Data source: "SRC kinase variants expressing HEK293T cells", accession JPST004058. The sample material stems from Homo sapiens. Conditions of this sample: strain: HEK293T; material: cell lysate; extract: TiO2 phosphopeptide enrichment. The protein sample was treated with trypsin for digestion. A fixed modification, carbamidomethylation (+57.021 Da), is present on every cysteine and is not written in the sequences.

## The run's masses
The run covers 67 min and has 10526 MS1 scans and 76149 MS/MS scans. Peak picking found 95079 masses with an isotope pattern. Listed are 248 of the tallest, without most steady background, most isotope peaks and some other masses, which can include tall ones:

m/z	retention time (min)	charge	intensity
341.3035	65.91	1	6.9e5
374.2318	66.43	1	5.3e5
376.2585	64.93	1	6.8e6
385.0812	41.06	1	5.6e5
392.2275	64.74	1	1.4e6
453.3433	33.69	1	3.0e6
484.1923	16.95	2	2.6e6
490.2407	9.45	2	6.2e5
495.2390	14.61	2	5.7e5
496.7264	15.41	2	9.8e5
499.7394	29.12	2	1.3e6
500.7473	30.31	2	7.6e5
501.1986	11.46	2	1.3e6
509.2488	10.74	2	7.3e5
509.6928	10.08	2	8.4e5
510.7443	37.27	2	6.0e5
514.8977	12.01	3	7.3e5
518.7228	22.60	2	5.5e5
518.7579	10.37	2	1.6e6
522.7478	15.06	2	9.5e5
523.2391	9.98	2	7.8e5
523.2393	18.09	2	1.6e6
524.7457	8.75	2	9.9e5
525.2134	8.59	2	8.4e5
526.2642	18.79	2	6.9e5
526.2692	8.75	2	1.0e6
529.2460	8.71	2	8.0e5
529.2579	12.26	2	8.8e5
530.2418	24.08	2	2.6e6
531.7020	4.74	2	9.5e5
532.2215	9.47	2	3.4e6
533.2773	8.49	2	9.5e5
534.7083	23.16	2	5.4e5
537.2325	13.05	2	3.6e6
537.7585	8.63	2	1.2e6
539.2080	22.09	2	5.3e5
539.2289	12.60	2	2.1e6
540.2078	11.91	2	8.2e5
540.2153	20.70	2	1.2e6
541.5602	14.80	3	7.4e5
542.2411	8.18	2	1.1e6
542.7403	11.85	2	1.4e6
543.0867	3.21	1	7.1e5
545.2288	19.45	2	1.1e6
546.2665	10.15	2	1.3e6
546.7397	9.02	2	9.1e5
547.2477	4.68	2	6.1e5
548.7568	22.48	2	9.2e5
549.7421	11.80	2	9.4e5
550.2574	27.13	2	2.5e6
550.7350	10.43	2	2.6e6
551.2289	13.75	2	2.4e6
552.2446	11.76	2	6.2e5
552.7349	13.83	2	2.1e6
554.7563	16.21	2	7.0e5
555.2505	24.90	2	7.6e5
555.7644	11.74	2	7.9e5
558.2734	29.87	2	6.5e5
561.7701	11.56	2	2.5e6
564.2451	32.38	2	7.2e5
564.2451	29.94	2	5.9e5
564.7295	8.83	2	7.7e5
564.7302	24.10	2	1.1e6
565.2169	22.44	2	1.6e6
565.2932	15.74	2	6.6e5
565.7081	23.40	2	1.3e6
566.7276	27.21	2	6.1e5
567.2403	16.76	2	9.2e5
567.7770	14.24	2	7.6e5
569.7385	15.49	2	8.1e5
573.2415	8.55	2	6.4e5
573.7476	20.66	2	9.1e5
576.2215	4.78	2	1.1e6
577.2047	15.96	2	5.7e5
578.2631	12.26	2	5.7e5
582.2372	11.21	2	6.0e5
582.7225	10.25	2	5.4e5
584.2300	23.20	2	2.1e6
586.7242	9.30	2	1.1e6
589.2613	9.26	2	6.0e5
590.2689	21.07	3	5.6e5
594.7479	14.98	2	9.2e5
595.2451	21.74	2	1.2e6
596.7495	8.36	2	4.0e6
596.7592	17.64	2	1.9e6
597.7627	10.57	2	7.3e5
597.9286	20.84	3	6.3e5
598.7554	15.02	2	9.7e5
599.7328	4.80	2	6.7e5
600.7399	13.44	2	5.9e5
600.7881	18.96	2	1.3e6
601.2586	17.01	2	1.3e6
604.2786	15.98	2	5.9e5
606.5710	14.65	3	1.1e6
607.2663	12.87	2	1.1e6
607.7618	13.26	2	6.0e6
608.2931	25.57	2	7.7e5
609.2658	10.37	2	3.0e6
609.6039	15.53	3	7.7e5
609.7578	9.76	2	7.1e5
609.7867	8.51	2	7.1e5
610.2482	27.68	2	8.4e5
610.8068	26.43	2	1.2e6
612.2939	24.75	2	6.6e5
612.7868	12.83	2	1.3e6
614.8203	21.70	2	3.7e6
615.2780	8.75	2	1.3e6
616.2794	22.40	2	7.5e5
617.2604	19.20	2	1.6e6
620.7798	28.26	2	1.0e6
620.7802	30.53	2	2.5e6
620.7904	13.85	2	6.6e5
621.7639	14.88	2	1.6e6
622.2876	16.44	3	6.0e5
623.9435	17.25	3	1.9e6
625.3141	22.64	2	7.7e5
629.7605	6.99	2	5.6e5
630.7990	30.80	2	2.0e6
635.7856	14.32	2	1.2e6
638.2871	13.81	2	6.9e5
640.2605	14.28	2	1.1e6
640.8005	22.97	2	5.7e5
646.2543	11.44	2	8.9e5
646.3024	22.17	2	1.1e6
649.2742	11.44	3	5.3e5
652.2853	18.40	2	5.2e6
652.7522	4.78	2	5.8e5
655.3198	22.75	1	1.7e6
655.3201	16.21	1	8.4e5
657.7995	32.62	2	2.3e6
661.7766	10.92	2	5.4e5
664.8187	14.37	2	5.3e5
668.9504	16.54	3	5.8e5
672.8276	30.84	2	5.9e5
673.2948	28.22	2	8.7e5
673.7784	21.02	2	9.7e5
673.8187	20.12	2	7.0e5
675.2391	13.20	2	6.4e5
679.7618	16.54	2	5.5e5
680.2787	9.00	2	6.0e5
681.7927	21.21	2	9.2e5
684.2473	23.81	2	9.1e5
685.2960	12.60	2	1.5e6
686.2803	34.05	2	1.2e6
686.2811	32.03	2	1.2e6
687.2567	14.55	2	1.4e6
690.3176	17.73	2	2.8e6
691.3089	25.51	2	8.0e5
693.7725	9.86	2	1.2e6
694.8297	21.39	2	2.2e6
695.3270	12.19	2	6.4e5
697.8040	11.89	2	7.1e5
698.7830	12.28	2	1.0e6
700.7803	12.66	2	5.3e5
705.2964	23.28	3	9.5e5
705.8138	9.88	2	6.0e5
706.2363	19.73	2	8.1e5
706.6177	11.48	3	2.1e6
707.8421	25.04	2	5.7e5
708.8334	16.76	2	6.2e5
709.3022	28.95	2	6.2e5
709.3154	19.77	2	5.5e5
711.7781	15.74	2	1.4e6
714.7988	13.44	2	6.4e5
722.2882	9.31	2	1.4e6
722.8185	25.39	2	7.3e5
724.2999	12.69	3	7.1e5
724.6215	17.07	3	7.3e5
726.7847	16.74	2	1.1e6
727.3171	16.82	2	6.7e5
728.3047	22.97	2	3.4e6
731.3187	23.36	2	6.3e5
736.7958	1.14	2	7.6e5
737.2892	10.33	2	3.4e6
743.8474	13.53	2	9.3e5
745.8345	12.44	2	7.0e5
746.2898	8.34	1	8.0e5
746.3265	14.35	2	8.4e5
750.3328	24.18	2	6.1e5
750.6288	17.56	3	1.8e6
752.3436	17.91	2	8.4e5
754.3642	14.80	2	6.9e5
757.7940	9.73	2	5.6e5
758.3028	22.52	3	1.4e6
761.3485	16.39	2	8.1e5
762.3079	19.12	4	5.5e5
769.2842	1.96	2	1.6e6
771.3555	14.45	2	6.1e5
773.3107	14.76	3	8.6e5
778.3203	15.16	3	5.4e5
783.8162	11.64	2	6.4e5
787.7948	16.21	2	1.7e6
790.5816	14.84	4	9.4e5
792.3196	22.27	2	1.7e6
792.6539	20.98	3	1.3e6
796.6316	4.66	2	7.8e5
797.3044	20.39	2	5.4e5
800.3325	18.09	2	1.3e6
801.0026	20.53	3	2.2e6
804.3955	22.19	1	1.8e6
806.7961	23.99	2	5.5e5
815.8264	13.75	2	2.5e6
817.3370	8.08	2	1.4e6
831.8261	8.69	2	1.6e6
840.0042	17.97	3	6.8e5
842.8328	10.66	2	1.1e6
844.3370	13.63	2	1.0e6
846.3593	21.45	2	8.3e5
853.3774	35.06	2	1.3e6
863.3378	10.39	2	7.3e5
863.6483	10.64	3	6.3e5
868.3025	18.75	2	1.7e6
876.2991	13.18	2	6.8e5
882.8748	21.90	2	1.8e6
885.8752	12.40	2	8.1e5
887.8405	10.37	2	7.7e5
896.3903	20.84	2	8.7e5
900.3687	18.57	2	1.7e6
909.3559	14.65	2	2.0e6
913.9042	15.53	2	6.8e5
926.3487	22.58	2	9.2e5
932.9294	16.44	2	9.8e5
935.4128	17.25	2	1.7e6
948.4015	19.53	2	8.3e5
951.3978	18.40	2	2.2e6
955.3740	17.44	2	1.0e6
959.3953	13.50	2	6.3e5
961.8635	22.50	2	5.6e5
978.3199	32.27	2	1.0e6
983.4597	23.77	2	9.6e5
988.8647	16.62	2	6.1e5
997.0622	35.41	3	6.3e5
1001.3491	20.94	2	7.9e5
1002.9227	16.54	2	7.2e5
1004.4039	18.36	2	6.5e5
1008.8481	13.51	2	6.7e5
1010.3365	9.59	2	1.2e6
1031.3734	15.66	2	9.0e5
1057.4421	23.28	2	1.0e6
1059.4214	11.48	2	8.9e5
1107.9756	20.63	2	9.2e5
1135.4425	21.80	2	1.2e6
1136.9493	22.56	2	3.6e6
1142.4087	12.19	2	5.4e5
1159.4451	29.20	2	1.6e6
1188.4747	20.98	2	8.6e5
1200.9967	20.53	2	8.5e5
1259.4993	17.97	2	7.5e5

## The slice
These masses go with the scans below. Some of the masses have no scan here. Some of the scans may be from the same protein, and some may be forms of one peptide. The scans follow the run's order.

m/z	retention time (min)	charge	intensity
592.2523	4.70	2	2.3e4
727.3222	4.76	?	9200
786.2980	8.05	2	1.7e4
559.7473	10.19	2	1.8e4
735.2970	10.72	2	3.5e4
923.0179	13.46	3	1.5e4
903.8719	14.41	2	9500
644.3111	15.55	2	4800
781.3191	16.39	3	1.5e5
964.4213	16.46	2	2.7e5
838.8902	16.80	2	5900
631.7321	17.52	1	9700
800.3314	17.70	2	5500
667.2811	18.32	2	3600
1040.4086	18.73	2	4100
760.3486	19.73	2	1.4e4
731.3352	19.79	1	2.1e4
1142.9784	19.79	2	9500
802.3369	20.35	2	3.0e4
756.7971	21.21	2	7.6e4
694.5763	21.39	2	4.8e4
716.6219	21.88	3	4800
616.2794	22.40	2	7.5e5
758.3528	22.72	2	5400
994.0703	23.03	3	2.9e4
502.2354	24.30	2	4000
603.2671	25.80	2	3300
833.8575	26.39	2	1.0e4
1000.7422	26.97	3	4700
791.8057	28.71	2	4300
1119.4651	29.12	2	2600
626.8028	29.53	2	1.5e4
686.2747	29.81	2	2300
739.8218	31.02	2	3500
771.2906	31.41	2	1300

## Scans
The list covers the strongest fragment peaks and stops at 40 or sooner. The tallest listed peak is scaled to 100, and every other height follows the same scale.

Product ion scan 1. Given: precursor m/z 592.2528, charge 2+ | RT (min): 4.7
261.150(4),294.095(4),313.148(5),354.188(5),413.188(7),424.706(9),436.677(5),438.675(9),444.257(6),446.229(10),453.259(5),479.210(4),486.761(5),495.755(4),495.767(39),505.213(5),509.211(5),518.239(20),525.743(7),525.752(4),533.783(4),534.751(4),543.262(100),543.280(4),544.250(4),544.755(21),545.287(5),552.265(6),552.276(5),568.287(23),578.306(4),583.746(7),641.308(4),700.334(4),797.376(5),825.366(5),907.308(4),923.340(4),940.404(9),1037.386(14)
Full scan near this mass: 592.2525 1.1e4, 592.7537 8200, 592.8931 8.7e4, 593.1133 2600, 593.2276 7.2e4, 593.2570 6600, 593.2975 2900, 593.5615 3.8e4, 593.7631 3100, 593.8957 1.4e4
Explained peaks: 518.239 -> y4; 505.213 -> y8(2+); 923.340 -> b8; 1037.386 -> b9 +N; 568.287 -> b6-H3PO4; 825.366 -> b8-H3PO4; 413.188 -> b8-H3PO4(2+); 543.262 -> p-H3PO4(2+); 583.746 -> p-NH3(2+)
Assignment: SSRPAS(ph)PCNK
Confidence: 0.65
Competing matches: SS(ph)RPASPCNK (0.10); S(ph)SRPASPCNK (0.10)
Same sequence; the site is what is uncertain.
From: Nuclear factor of activated T-cells, cytoplasmic 1 (NFATC1, O95644)

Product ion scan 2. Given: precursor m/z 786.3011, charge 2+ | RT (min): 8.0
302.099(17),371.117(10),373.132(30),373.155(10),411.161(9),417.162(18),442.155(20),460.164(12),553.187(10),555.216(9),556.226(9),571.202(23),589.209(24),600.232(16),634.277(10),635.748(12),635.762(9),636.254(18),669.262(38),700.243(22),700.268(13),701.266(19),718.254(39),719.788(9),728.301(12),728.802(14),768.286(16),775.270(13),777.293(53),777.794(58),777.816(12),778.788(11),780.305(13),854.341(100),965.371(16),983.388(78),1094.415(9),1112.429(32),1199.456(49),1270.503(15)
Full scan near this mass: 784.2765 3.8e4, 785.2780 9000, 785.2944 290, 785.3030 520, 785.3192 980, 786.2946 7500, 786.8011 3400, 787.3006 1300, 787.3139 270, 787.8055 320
Explained peaks: 411.161 -> y3 +S(ph)PK; 555.216 -> y5 +GS; 669.262 -> y6 +N; 854.341 -> y8 +GQ; 983.388 -> y9 +E; 1112.429 -> y10 +E; 1199.456 -> y11 +S; 600.232 -> y11(2+); 1270.503 -> y12 +A; 635.748 -> y12(2+); 700.268 -> y13(2+) +E; 302.099 -> b3 +GDE; 373.132 -> b4 +A; 460.164 -> b5 +S; 589.209 -> b6 +E; 718.254 -> b7 +E; 775.270 -> b8 +G; 780.305 -> y7-NH3; 965.371 -> y9-H2O; 1094.415 -> y10-H2O; 442.155 -> b5-H2O; 571.202 -> b6-H2O; 700.243 -> b7-H2O; 777.293 -> p-H2O(2+); 777.794 -> p-NH3(2+); 417.162 -> int EASE; 636.254 -> y12(2+) M+1
Assignment: GDEASEEGQNGSS(ph)PK
Confidence: 0.95
From: Alpha-adducin (ADD1, P35611)

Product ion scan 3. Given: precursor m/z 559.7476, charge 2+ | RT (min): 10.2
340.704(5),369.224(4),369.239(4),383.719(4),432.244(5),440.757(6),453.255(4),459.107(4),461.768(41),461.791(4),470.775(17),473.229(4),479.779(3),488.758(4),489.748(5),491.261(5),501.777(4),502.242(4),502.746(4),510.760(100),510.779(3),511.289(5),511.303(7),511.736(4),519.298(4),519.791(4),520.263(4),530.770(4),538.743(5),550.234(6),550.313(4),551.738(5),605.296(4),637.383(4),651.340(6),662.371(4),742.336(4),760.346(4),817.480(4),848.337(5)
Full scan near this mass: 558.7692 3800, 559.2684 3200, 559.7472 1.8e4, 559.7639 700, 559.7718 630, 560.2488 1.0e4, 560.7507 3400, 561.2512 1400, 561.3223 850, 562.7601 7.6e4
Explained peaks: 369.224 -> y3 +PPR; 550.234 -> y4 +T(ph); 510.760 -> p-H3PO4(2+)
Assignment: EPGDVAT(ph)PPR
Confidence: 0.60
From: Origin recognition complex subunit 6 (ORC6, Q9Y5N6), if the peptide is right

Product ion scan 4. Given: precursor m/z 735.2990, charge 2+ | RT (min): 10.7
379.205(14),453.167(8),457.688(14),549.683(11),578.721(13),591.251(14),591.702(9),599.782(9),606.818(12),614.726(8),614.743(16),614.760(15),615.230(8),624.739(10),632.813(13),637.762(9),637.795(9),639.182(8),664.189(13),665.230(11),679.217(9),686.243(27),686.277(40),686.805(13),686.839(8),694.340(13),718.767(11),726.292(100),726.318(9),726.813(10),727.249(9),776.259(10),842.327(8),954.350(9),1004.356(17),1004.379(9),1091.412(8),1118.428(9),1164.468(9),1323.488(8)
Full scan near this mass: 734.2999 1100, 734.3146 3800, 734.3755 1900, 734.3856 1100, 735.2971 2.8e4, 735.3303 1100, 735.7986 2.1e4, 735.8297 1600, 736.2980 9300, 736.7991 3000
Explained peaks: 679.217 -> y4; 776.259 -> y5 +P; 1004.356 -> y8 +GGN; 614.726 -> y10(2+) +HS; 379.205 -> b3 +QIH; 694.340 -> b7; 1323.488 -> b11; 726.292 -> p-H2O(2+); 615.230 -> y10(2+) M+1
Assignment: QIHSGGNPY(ph)ECK
Confidence: 0.99
From: Zinc finger protein 594 (ZNF594, Q96JF6)

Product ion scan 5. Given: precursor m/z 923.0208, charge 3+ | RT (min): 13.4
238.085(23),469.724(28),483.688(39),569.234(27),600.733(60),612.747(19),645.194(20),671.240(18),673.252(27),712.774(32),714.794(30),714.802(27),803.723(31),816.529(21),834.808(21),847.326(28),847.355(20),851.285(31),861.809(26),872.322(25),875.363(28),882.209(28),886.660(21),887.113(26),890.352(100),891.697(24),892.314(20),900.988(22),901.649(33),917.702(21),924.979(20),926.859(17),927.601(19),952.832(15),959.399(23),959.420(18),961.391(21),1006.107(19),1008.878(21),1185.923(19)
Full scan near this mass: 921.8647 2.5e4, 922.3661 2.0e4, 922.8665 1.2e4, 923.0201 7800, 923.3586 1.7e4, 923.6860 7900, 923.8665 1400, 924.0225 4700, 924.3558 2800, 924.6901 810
Explained peaks: 712.774 -> y12(2+); 834.808 -> y14(2+) +ED
Assignment: DSGSDEDFLMEDDDDSDY(ph)GSSKKK isolated at M+2
Confidence: 0.25
Competing matches: DSGSDEDFLMEDDDDSDYGSS(ph)KKK isolated at M+2 (0.05)
Same sequence; the site is what is uncertain.
From: Nuclear ubiquitous casein and cyclin-dependent kinase substrate 1 (NUCKS1, Q9H1E3), if the peptide is right

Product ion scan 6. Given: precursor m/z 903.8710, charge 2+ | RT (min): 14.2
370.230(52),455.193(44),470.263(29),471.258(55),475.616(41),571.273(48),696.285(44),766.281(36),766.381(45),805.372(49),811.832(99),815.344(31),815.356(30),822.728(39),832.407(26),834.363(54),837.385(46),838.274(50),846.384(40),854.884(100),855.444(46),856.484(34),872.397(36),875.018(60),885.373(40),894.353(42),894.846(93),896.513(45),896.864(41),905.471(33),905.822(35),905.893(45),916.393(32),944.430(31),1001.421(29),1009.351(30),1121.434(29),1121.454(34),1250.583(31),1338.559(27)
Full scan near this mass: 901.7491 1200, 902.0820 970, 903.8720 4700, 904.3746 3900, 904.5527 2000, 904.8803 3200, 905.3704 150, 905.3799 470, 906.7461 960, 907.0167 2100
Explained peaks: 470.263 -> y4; 1121.434 -> y9; 811.832 -> y13(2+); 571.273 -> b5; 815.344 -> b7 +DE; 854.884 -> p-H3PO4(2+)
Assignment: SPKEEDEEPES(ph)PPEK
Confidence: 0.60
From: Nuclear ubiquitous casein and cyclin-dependent kinase substrate 1 (NUCKS1, Q9H1E3), if the peptide is right

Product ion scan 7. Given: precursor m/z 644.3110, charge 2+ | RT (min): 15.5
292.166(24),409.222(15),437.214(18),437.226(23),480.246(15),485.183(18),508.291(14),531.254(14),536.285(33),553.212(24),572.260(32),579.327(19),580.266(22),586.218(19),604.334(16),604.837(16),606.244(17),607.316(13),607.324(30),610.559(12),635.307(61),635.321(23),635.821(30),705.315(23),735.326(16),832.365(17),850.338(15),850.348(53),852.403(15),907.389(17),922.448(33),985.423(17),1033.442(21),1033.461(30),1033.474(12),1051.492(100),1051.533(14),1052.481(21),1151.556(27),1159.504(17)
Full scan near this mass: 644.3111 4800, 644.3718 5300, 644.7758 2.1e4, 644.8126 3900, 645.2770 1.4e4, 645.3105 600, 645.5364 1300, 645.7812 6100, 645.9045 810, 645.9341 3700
Explained peaks: 922.448 -> y7; 1051.492 -> y8 +E; 437.214 -> b4; 536.285 -> b5 +V; 607.316 -> b6 +A; 850.348 -> b7 +Y(ph); 735.326 -> y5-NH3; 1033.474 -> y8-H2O; 409.222 -> a4; 508.291 -> a5; 579.327 -> a6; 635.307 -> p-H2O(2+); 485.183 -> int AVAY(ph)
Assignment: HVEAVAY(ph)YKK
Confidence: 0.90
Competing matches: HVEAVAYY(ph)KK (0.10)
Same sequence; the site is what is uncertain.
From: Small glutamine-rich tetratricopeptide repeat-containing protein alpha (SGTA, O43765)

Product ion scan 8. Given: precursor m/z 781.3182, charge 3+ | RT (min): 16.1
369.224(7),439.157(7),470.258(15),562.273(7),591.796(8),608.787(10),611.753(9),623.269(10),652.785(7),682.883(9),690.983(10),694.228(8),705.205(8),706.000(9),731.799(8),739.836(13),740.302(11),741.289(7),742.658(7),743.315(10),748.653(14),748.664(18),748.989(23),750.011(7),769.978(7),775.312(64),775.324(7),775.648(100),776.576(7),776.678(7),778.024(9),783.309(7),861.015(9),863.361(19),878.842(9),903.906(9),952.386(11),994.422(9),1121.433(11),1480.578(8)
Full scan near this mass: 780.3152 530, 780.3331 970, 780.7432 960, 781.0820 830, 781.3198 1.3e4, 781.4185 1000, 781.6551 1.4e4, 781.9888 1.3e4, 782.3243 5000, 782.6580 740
Explained peaks: 470.258 -> y4; 863.361 -> y7 +PES(ph); 1121.433 -> y9 +EE; 952.386 -> y16(2+); 439.157 -> b3 +EKT(ph); 740.302 -> b12(2+); 562.273 -> b10-H3PO4(2+); 739.836 -> b13-H3PO4(2+); 748.653 -> p-H3PO4(3+); 775.312 -> p-H2O(3+); 775.648 -> p-NH3(3+); 748.989 -> p-H3PO4(3+) M+1
Assignment: EKT(ph)PSPKEEDEEPES(ph)PPEK
Confidence: 0.80
Competing matches: EKTPS(ph)PKEEDEEPES(ph)PPEK (0.10)
Same sequence; the site is what is uncertain.
From: Nuclear ubiquitous casein and cyclin-dependent kinase substrate 1 (NUCKS1, Q9H1E3)

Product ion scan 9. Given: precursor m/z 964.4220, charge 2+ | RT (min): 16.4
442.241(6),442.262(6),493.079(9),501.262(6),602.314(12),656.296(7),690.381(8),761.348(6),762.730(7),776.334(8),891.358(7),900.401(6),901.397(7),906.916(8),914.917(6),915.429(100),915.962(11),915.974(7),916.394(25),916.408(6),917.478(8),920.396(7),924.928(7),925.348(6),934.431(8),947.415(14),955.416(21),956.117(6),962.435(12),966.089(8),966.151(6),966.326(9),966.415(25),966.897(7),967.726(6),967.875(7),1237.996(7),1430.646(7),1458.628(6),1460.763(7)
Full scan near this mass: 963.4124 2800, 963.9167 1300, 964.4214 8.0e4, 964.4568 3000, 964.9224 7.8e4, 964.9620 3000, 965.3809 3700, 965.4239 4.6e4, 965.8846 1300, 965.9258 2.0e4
Explained peaks: 501.262 -> y4; 602.314 -> y5 +T; 442.241 -> b4; 891.358 -> b16(2+); 1458.628 -> b14-H3PO4; 915.429 -> p-H3PO4(2+); 955.416 -> p-H2O(2+)
Assignment: SRPTSEGS(ph)DIESTEPQK
Confidence: 0.40
Competing matches: SRPTS(ph)EGSDIESTEPQK (0.30); S(ph)RPTSEGSDIESTEPQK (0.10); SRPTSEGSDIES(ph)TEPQK (0.05)
Same sequence; the site is what is uncertain.
From: La-related protein 7 (LARP7, Q4G0J3)

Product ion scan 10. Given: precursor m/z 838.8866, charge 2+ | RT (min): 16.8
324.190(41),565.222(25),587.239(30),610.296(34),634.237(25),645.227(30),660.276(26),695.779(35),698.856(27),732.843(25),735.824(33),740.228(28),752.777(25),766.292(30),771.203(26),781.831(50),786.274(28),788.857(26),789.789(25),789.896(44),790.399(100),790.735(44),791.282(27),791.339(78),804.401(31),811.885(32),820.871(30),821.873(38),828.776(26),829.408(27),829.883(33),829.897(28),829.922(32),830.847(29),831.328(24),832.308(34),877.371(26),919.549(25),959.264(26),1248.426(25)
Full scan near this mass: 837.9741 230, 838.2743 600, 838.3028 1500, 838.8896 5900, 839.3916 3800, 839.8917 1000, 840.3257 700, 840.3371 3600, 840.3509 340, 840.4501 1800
Explained peaks: 829.408 -> y9; 565.222 -> b5; 324.190 -> y3-NH3; 634.237 -> b6-H2O; 831.328 -> b8-NH3; 660.276 -> b14-NH3(2+); 789.896 -> p-H3PO4(2+); 829.883 -> p-H2O(2+)
Assignment: S(ph)RSPGSPVGEGTGSPPK
Confidence: 0.35
Competing matches: SRS(ph)PGSPVGEGTGSPPK (0.20); SRSPGS(ph)PVGEGTGSPPK (0.05)
Same sequence; the site is what is uncertain.
From: Alpha-adducin (ADD1, P35611), if the peptide is right

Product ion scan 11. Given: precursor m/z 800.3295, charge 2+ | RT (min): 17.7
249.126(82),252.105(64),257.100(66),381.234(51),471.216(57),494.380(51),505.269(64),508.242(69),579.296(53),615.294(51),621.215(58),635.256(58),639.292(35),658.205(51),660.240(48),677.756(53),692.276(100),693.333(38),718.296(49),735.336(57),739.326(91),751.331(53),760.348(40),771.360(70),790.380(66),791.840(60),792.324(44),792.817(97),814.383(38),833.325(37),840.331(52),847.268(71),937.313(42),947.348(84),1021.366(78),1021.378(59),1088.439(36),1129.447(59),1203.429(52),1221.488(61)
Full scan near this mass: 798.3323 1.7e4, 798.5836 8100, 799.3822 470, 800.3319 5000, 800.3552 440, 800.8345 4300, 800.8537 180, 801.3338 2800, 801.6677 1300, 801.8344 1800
Explained peaks: 1021.366 -> y7; 508.242 -> b4; 579.296 -> b5 +A; 693.333 -> b6 +N; 1203.429 -> y9-NH3; 751.331 -> p-H3PO4(2+)
Assignment: HELQANCY(ph)EEVK
Confidence: 0.90
From: Cofilin-1 (CFL1, P23528)

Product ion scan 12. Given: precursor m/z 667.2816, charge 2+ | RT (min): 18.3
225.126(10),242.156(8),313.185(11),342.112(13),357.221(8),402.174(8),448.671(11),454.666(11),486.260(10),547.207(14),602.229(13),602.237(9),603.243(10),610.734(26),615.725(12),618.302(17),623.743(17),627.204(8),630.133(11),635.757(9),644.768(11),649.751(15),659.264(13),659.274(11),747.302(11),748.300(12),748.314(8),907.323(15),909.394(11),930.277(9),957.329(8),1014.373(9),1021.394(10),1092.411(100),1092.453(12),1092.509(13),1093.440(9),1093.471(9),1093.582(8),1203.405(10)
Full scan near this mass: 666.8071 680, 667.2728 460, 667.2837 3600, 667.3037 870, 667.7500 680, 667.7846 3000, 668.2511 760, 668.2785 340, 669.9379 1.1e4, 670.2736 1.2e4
Explained peaks: 747.302 -> y5; 907.323 -> y6 +C; 1092.411 -> y8 +AN; 610.734 -> y9(2+) +Q; 313.185 -> b3 +LQA; 486.260 -> y4-H2O; 602.229 -> y9-NH3(2+); 225.126 -> b2-NH3
Assignment: LQANCY(ph)EEVK
Confidence: 0.99
From: Cofilin-1 (CFL1, P23528)

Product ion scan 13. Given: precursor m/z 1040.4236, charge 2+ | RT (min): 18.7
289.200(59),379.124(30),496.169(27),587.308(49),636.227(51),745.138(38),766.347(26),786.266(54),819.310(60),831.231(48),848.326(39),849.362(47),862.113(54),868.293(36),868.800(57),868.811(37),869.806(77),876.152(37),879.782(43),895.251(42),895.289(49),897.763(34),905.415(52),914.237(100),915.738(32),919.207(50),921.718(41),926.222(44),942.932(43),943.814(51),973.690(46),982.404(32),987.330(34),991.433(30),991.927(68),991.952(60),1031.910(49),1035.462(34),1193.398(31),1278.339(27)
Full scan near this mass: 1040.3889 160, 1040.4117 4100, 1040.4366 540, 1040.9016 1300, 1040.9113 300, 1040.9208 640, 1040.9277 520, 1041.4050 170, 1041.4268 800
Explained peaks: -
Assignment: unidentified

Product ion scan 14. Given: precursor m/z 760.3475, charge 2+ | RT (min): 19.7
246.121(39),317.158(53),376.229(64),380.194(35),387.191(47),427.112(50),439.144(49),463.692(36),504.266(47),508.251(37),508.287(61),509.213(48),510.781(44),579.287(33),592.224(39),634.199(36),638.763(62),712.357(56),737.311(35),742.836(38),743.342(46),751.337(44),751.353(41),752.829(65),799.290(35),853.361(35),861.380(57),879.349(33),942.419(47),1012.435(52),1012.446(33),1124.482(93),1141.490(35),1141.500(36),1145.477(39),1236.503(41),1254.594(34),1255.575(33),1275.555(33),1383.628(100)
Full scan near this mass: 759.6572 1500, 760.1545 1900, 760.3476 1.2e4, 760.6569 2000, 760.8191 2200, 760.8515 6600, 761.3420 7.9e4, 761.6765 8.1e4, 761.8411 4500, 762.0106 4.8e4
Explained peaks: 504.266 -> y4; 1012.435 -> y8; 380.194 -> b3 +HEL; 508.251 -> b4 +Q; 579.287 -> b5 +A; 853.361 -> b7 +NC; 1145.477 -> b9 +YE; 751.337 -> p-H2O(2+)
Assignment: HELQANCYEEVK
Confidence: 0.99
From: Cofilin-1 (CFL1, P23528)

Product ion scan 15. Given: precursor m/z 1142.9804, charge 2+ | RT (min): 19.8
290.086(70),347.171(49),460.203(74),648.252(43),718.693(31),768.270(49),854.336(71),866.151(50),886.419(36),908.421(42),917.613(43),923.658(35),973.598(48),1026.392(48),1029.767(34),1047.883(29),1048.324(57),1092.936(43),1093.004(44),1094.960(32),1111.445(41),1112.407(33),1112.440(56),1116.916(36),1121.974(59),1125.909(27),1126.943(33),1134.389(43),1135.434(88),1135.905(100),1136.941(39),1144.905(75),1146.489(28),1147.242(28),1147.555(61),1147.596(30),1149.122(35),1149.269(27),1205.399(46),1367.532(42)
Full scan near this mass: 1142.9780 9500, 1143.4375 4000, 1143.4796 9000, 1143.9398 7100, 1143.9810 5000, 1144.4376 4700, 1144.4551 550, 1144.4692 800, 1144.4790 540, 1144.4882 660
Explained peaks: 854.336 -> y8; 1112.440 -> y10 +EE; 886.419 -> b8
Assignment: WLNSGRGDEASEEGQNGSS(ph)PK
Confidence: 0.45
Competing matches: WLNSGRGDEASEEGQNGS(ph)SPK (0.10); WLNSGRGDEAS(ph)EEGQNGSSPK (0.05)
Same sequence; the site is what is uncertain.
From: Alpha-adducin (ADD1, P35611), if the peptide is right

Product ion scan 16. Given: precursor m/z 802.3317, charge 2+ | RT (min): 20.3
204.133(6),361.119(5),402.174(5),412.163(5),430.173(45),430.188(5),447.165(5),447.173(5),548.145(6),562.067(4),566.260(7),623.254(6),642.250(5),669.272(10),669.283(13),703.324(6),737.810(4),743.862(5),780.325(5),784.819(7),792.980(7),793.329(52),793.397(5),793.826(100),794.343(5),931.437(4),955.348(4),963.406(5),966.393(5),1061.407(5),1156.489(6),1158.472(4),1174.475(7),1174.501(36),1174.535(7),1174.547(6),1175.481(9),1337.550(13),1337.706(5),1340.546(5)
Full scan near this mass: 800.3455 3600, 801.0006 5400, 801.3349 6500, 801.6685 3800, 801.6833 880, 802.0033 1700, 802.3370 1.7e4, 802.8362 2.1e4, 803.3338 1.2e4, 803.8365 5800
Explained peaks: 204.133 -> y2 +GK; 447.165 -> y3 +Y(ph); 963.406 -> y8; 1174.501 -> y10 +PN; 1337.550 -> y11 +Y; 669.283 -> y11(2+); 737.810 -> y12(2+) +H; 430.173 -> b3 +EHY; 1156.489 -> y10-H2O; 412.163 -> b3-H2O; 623.254 -> b5-H2O; 780.325 -> b7-NH3; 402.174 -> a3; 793.329 -> p-H2O(2+); 793.826 -> p-NH3(2+)
Assignment: EHYPNGVCTVY(ph)GK
Confidence: 0.99
From: F-actin-capping protein subunit alpha-2 (CAPZA2, P47755)

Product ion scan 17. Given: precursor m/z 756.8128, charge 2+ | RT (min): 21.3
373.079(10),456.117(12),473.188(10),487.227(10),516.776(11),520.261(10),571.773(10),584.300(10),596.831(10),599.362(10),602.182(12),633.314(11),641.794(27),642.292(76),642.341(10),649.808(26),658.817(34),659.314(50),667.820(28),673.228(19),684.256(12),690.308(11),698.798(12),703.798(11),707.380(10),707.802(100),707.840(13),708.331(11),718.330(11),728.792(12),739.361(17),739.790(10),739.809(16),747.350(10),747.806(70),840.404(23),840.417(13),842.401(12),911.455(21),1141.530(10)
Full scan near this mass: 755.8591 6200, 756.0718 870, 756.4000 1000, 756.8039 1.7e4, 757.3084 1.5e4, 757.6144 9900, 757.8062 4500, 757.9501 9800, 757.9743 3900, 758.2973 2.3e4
Explained peaks: 739.361 -> y5; 840.404 -> y6 +T; 911.455 -> y7 +A; 520.261 -> y8(2+) +Q; 373.079 -> b2 +EY(ph); 602.182 -> b4 +TQ; 673.228 -> b5 +A; 456.117 -> b3-H2O; 707.840 -> p-H3PO4(2+); 747.806 -> p-H2O(2+)
Assignment: EY(ph)TQATIY(ph)VHK
Confidence: 0.98
From: Ubiquitin carboxyl-terminal hydrolase 48 (USP48, Q86UV5)

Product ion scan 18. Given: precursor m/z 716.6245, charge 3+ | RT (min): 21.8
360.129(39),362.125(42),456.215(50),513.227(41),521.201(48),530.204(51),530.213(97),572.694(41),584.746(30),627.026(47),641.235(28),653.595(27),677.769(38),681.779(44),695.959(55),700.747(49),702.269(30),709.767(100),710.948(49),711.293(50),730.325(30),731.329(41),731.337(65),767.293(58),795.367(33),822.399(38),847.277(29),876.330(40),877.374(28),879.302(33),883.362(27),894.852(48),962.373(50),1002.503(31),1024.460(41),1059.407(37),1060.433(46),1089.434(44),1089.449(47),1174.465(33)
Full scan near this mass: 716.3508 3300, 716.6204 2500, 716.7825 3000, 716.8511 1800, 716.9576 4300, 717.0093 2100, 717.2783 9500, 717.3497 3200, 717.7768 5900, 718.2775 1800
Explained peaks: 962.373 -> y8; 1059.407 -> y9 +P; 530.213 -> y9(2+); 709.767 -> y12(2+) +PM(ox)D; 767.293 -> y13(2+) +D; 730.325 -> b6; 1089.434 -> b9 +PM(ox)D; 521.201 -> y9-H2O(2+); 677.769 -> y12-CH4SO(2+); 584.746 -> b10-H2O(2+); 710.948 -> p-NH3(3+)
Assignment: KDEELDPM(ox)DPSSY(ph)SDAPR
Confidence: 0.55
From: Polyglutamine-binding protein 1 (PQBP1, O60828), if the peptide is right

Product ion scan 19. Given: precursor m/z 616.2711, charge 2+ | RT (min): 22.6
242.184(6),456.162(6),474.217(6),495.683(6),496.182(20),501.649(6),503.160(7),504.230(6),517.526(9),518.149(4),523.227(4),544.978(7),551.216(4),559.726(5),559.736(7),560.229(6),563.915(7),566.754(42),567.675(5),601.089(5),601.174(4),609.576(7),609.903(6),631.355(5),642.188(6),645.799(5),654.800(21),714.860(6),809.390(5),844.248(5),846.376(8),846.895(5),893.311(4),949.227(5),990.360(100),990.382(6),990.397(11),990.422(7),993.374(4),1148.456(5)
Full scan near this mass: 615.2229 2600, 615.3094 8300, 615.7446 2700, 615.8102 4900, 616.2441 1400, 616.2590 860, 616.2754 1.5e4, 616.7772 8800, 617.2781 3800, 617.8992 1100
Explained peaks: 893.311 -> y6; 990.360 -> y7 +P; 495.683 -> y7(2+); 559.736 -> y8(2+) +K; 242.184 -> b2 +LK; 551.216 -> y8-NH3(2+)
Assignment: LKPDY(ph)WSDK
Confidence: 0.90
From: MAX gene-associated protein (MGA, Q8IWI9)

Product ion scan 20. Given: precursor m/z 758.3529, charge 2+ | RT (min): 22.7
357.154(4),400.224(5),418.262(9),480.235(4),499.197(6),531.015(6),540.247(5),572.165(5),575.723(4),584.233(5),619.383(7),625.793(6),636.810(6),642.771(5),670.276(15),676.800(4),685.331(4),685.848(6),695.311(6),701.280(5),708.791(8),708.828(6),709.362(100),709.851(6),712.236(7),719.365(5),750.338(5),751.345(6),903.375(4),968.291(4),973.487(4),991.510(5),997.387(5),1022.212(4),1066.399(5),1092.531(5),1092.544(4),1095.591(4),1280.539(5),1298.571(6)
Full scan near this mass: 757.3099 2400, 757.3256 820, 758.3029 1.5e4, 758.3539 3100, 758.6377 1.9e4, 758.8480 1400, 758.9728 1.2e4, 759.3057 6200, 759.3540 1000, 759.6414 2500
Explained peaks: 418.262 -> y4; 991.510 -> y9; 1092.544 -> y10 +T; 997.387 -> b8; 499.197 -> b8(2+); 1298.571 -> b11 +TSL; 973.487 -> y9-H2O; 584.233 -> b10-H2O(2+); 1280.539 -> b11-H2O; 709.362 -> p-H3PO4(2+)
Assignment: KQS(ph)TDEEVTSLAK
Confidence: 0.80
Competing matches: KQST(ph)DEEVTSLAK (0.05)
Same sequence; the site is what is uncertain.
From: Transcription elongation factor A protein 1 (TCEA1, P23193)

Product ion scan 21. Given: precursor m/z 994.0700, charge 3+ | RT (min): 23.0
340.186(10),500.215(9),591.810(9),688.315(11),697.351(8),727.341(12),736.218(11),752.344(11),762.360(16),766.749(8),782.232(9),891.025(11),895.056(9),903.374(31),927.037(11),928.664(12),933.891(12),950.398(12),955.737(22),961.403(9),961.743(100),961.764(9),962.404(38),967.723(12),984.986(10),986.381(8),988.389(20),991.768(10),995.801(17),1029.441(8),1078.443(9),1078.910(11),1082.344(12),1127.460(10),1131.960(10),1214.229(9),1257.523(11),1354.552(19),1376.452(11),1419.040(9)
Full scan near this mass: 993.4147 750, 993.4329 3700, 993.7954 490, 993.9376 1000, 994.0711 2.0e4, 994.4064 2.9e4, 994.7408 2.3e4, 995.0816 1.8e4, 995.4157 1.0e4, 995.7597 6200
Explained peaks: 752.344 -> y13(2+); 1127.460 -> y19(2+); 1376.452 -> b12; 1078.443 -> y19-H3PO4(2+); 961.403 -> p-H3PO4(3+); 988.389 -> p-NH3(3+)
Assignment: DSAPELNVS(ph)S(ph)SETEEDKEEAKPDGEK
Confidence: 0.10
Competing matches: DSAPELNVS(ph)SS(ph)ETEEDKEEAKPDGEK (0.10); DSAPELNVSS(ph)S(ph)ETEEDKEEAKPDGEK (0.05); DS(ph)APELNVS(ph)SSETEEDKEEAKPDGEK (0.05)
Same sequence; the site is what is uncertain.
From: Ubiquitin carboxyl-terminal hydrolase 48 (USP48, Q86UV5), if the peptide is right

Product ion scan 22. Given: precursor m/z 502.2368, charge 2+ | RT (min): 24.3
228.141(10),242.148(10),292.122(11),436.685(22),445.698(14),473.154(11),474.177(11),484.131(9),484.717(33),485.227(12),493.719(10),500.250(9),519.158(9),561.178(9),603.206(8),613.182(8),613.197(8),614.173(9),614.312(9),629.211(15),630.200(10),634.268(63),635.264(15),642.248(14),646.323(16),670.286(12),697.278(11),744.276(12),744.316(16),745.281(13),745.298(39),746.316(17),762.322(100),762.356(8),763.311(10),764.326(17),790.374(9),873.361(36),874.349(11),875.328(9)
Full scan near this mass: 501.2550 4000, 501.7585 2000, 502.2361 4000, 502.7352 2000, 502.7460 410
Explained peaks: 634.268 -> y4; 762.322 -> y5 +Q; 445.698 -> y6(2+) +Q; 242.148 -> b2 +LQ; 745.298 -> y5-NH3; 873.361 -> y6-NH3; 493.719 -> p-NH3(2+)
Assignment: LQQY(ph)FPK
Confidence: 0.95
From: Ubiquitin carboxyl-terminal hydrolase 48 (USP48, Q86UV5)

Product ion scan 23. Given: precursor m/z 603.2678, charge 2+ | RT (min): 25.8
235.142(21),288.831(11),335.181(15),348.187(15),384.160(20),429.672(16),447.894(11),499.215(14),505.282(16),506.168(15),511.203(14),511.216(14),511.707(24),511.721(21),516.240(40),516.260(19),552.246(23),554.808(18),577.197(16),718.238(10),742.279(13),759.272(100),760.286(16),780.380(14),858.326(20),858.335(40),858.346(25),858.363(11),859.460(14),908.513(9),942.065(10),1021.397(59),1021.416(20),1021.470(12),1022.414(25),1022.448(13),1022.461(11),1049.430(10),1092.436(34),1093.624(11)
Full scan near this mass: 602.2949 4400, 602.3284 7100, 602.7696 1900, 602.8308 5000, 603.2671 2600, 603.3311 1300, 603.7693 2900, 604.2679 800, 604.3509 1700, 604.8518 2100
Explained peaks: 516.240 -> y4; 759.272 -> y5 +Y(ph); 858.335 -> y6 +V; 429.672 -> y6(2+); 1021.397 -> y7 +Y; 511.203 -> y7(2+); 1092.436 -> y8 +A; 348.187 -> b3 +IAY; 499.215 -> y4-NH3; 506.168 -> int YVY(ph)
Assignment: IAYVY(ph)PDER
Confidence: 0.99
From: Histone-lysine N-methyltransferase SETD7 (SETD7, Q8WTS6)

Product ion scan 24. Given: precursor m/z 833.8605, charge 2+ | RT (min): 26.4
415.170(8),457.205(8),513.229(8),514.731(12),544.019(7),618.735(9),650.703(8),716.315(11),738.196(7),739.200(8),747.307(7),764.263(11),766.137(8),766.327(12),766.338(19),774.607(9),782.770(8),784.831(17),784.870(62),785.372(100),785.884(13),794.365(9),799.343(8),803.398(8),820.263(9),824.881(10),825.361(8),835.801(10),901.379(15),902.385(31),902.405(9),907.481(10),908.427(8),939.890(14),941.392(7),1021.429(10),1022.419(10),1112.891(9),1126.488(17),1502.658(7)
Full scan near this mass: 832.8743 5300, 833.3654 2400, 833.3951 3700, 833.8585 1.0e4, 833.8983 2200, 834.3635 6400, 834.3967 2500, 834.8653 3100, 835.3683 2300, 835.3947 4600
Explained peaks: 747.307 -> y5; 901.379 -> y7 +PG; 1126.488 -> y9 +PQ; 766.338 -> b8; 803.398 -> y7-H3PO4; 902.405 -> b10-H2O; 784.870 -> p-H3PO4(2+); 825.361 -> p-NH3(2+); 785.372 -> p-H3PO4(2+) M+1
Assignment: APEDAGPQPGS(ph)YEIR
Confidence: 0.40
Competing matches: APEDAGPQPGSY(ph)EIR (0.20)
Same sequence; the site is what is uncertain.
From: Heme-binding protein 2 (HEBP2, Q9Y5Z4), if the peptide is right

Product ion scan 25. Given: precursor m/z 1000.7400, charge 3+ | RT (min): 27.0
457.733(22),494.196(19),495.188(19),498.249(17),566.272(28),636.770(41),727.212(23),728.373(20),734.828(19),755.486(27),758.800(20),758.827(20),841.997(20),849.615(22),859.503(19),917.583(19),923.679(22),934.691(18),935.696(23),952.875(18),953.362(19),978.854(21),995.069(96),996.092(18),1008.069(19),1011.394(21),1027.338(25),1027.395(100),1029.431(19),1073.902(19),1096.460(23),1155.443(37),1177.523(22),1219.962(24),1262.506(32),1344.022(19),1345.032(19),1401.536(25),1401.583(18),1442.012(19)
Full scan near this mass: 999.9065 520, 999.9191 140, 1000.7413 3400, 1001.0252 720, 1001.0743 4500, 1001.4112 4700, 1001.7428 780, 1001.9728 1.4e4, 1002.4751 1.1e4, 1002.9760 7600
Explained peaks: 457.733 -> y9(2+); 636.770 -> y11(2+) +DY(ph); 1401.583 -> y12 +E; 758.800 -> y13(2+) +D; 952.875 -> y17(2+); 1262.506 -> y22(2+); 1344.022 -> y23(2+) +Y; 1401.536 -> y24(2+) +D; 934.691 -> y24(3+); 995.069 -> p-NH3(3+)
Assignment: VVDYSQFQESDDADEDY(ph)GRDSGPPTK
Confidence: 0.85
From: Nuclear ubiquitous casein and cyclin-dependent kinase substrate 1 (NUCKS1, Q9H1E3)

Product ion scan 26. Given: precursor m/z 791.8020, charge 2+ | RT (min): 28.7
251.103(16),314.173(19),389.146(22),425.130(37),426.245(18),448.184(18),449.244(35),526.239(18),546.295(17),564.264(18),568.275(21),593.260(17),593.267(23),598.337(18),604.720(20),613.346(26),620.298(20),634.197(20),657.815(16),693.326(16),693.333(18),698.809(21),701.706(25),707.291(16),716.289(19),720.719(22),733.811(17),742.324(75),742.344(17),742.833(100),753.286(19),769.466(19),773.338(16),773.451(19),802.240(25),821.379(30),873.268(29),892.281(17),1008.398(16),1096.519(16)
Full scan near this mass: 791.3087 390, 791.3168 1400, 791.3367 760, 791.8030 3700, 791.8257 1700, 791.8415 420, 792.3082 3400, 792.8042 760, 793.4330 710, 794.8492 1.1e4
Explained peaks: 314.173 -> b3 +VVD; 564.264 -> b5 +YS; 873.268 -> y7-H2O; 1008.398 -> y9-H3PO4; 821.379 -> b7-H2O
Assignment: VVDYSQFQES(ph)DDA
Confidence: 0.35
Competing matches: VVDYS(ph)QFQESDDA (0.25)
Same sequence; the site is what is uncertain.
From: Nuclear ubiquitous casein and cyclin-dependent kinase substrate 1 (NUCKS1, Q9H1E3), if the peptide is right

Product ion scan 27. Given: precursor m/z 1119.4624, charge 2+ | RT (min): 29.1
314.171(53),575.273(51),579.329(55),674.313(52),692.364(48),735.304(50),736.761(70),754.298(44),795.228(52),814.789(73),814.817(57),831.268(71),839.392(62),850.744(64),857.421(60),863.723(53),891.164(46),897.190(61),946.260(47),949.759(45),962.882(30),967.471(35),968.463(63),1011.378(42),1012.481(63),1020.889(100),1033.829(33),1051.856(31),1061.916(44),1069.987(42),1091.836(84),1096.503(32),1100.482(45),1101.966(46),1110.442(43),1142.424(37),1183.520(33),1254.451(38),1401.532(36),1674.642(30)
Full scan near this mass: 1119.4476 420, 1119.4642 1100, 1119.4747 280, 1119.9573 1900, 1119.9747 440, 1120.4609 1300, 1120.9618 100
Explained peaks: 754.298 -> y6; 1142.424 -> y10; 1674.642 -> y14; 962.882 -> y16(2+) +YS; 314.171 -> b3 +VVD; 839.392 -> b7; 967.471 -> b8 +Q; 1096.503 -> b9 +E; 1183.520 -> b10 +S; 1254.451 -> y11-NH3; 1011.378 -> y17-H2O(2+); 674.313 -> b6-H2O; 1110.442 -> p-H2O(2+)
Assignment: VVDYSQFQESDDADEDYGR
Confidence: 0.90
From: Nuclear ubiquitous casein and cyclin-dependent kinase substrate 1 (NUCKS1, Q9H1E3)

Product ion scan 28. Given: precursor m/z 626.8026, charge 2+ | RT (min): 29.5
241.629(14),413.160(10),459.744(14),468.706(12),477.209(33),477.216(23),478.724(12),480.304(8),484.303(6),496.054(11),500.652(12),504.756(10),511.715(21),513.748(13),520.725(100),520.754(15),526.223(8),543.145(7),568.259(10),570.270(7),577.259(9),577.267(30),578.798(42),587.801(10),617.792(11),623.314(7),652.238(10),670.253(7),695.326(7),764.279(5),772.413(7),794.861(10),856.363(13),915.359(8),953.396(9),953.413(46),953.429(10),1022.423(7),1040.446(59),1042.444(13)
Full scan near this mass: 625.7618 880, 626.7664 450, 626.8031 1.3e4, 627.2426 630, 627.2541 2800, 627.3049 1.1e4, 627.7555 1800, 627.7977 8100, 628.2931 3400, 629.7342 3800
Explained peaks: 856.363 -> y6; 953.413 -> y7 +P; 477.209 -> y7(2+); 1040.446 -> y8 +S; 520.725 -> y8(2+); 577.267 -> y9(2+) +L; 1022.423 -> y8-H2O; 511.715 -> y8-H2O(2+); 568.259 -> y9-H2O(2+); 617.792 -> p-H2O(2+); 543.145 -> int SPY(ph)D
Assignment: VLSPY(ph)DLTHK
Confidence: 0.90
From: Large ribosomal subunit protein uL16m (MRPL16, Q9NX20)

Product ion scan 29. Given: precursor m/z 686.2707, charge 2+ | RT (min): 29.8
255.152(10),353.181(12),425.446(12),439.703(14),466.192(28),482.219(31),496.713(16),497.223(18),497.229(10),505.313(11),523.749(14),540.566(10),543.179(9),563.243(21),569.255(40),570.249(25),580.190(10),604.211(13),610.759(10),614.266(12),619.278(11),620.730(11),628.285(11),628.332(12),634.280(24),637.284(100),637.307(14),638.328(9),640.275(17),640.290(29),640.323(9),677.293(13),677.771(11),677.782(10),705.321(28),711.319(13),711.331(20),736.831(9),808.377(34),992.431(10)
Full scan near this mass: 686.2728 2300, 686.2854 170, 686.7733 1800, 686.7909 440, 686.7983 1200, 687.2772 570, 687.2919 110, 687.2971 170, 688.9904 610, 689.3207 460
Explained peaks: 482.219 -> y3 +FCR; 569.255 -> y4 +S; 640.290 -> y5 +A; 711.319 -> y6 +A; 808.377 -> y7 +P; 992.431 -> y9-H3PO4; 496.713 -> y9-H3PO4(2+); 466.192 -> b5-H3PO4; 563.243 -> b6-H3PO4; 634.280 -> b7-H3PO4; 705.321 -> b8-H3PO4; 637.284 -> p-H3PO4(2+); 677.771 -> p-NH3(2+)
Assignment: (pyro)-QAVDS(ph)PAASFCR
Confidence: 0.90
From: Nucleolar protein 6 (NOL6, Q9H6R4)

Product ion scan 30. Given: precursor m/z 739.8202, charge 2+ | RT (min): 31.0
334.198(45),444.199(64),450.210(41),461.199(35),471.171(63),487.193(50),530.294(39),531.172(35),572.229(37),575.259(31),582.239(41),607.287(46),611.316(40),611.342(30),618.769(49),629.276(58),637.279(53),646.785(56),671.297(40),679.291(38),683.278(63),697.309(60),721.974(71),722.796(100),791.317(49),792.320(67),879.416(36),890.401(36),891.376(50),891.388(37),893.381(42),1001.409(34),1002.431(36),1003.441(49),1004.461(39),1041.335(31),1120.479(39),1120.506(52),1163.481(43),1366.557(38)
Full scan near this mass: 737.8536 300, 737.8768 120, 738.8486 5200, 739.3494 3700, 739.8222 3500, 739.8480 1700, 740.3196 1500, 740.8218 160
Explained peaks: 791.317 -> y5; 890.401 -> y6 +V; 461.199 -> b5; 1001.409 -> y7-NH3; 637.279 -> y10-NH3(2+); 572.229 -> b6-NH3; 671.297 -> b7-NH3
Assignment: STGNTQVEY(ph)MIR
Confidence: 0.90
From: Intraflagellar transport protein 56 (IFT56, A0AVF1)

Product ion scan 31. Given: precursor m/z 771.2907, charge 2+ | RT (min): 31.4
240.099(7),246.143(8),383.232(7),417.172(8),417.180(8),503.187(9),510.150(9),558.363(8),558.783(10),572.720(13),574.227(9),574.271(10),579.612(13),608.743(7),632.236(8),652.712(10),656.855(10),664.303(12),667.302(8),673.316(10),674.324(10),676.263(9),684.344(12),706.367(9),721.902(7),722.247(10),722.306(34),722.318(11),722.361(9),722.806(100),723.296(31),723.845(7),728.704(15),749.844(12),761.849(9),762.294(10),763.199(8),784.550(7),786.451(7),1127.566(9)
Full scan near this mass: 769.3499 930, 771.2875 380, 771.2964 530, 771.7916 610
Explained peaks: 722.306 -> p-H3PO4(2+); 762.294 -> p-H2O(2+)
Assignment: KMGS(ph)DEFDIS(ph)PR
Confidence: 0.60
From: MAX gene-associated protein (MGA, Q8IWI9), if the peptide is right

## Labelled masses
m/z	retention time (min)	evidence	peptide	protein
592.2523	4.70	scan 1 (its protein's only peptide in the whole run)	SSRPAS(ph)PCNK (site uncertain)	NFATC1 (rests on one peptide)
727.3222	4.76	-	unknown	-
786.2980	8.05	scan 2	GDEASEEGQNGSS(ph)PK	ADD1
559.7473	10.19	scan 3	EPGDVAT(ph)PPR (uncertain)	ORC6, if the peptide is right
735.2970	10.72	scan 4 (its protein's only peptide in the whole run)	QIHSGGNPY(ph)ECK	ZNF594 (rests on one peptide)
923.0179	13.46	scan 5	DSGSDEDFLMEDDDDSDY(ph)GSSKKK isolated at M+2 (only a guess)	NUCKS1, if the peptide is right
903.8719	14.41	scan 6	SPKEEDEEPES(ph)PPEK (uncertain)	NUCKS1, if the peptide is right
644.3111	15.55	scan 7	HVEAVAY(ph)YKK (site uncertain)	SGTA
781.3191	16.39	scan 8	EKT(ph)PSPKEEDEEPES(ph)PPEK (site uncertain)	NUCKS1
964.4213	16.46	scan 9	SRPTSEGS(ph)DIESTEPQK (site uncertain)	LARP7
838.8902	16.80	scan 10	S(ph)RSPGSPVGEGTGSPPK (only a guess)	ADD1, if the peptide is right
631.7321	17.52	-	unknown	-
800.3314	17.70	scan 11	HELQANCY(ph)EEVK	CFL1
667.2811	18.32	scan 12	LQANCY(ph)EEVK	CFL1
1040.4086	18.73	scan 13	unknown	-
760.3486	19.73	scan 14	HELQANCYEEVK	CFL1
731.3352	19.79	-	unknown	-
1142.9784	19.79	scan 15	WLNSGRGDEASEEGQNGSS(ph)PK (only a guess)	ADD1, if the peptide is right
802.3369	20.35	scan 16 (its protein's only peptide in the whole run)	EHYPNGVCTVY(ph)GK	CAPZA2 (rests on one peptide)
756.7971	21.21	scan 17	EY(ph)TQATIY(ph)VHK	USP48
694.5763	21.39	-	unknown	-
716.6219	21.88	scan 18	KDEELDPM(ox)DPSSY(ph)SDAPR (uncertain)	PQBP1, if the peptide is right
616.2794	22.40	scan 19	LKPDY(ph)WSDK	MGA
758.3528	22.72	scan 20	KQS(ph)TDEEVTSLAK (site uncertain)	TCEA1
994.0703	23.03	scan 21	DSAPELNVS(ph)S(ph)SETEEDKEEAKPDGEK (only a guess)	USP48, if the peptide is right
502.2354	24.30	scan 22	LQQY(ph)FPK	USP48
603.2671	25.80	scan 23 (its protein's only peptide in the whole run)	IAYVY(ph)PDER	SETD7 (rests on one peptide)
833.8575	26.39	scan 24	APEDAGPQPGS(ph)YEIR (only a guess)	HEBP2, if the peptide is right
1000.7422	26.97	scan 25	VVDYSQFQESDDADEDY(ph)GRDSGPPTK	NUCKS1
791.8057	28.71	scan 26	VVDYSQFQES(ph)DDA (only a guess)	NUCKS1, if the peptide is right
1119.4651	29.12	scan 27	VVDYSQFQESDDADEDYGR	NUCKS1
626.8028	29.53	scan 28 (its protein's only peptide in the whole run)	VLSPY(ph)DLTHK	MRPL16 (rests on one peptide)
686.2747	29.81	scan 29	(pyro)-QAVDS(ph)PAASFCR	NOL6
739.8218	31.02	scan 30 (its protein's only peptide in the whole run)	STGNTQVEY(ph)MIR	IFT56 (rests on one peptide)
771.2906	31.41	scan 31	KMGS(ph)DEFDIS(ph)PR (uncertain)	MGA, if the peptide is right

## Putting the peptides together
- Scans 8, 25 and 27: 3 peptides of Nuclear ubiquitous casein and cyclin-dependent kinase substrate 1 (NUCKS1, Q9H1E3). These scans cover residues 10-35 and 200-218 of its 243 residues. Scans 5, 6 and 26 may belong here too.
- Scans 11, 12 and 14: 2 peptides of Cofilin-1 (CFL1, P23528). These scans cover residues 133-144 of its 166 residues.
- Scans 17 and 22: 2 peptides of Ubiquitin carboxyl-terminal hydrolase 48 (USP48, Q86UV5). These scans cover residues 675-681 and 858-868 of its 1035 residues. Scan 21 may belong here too.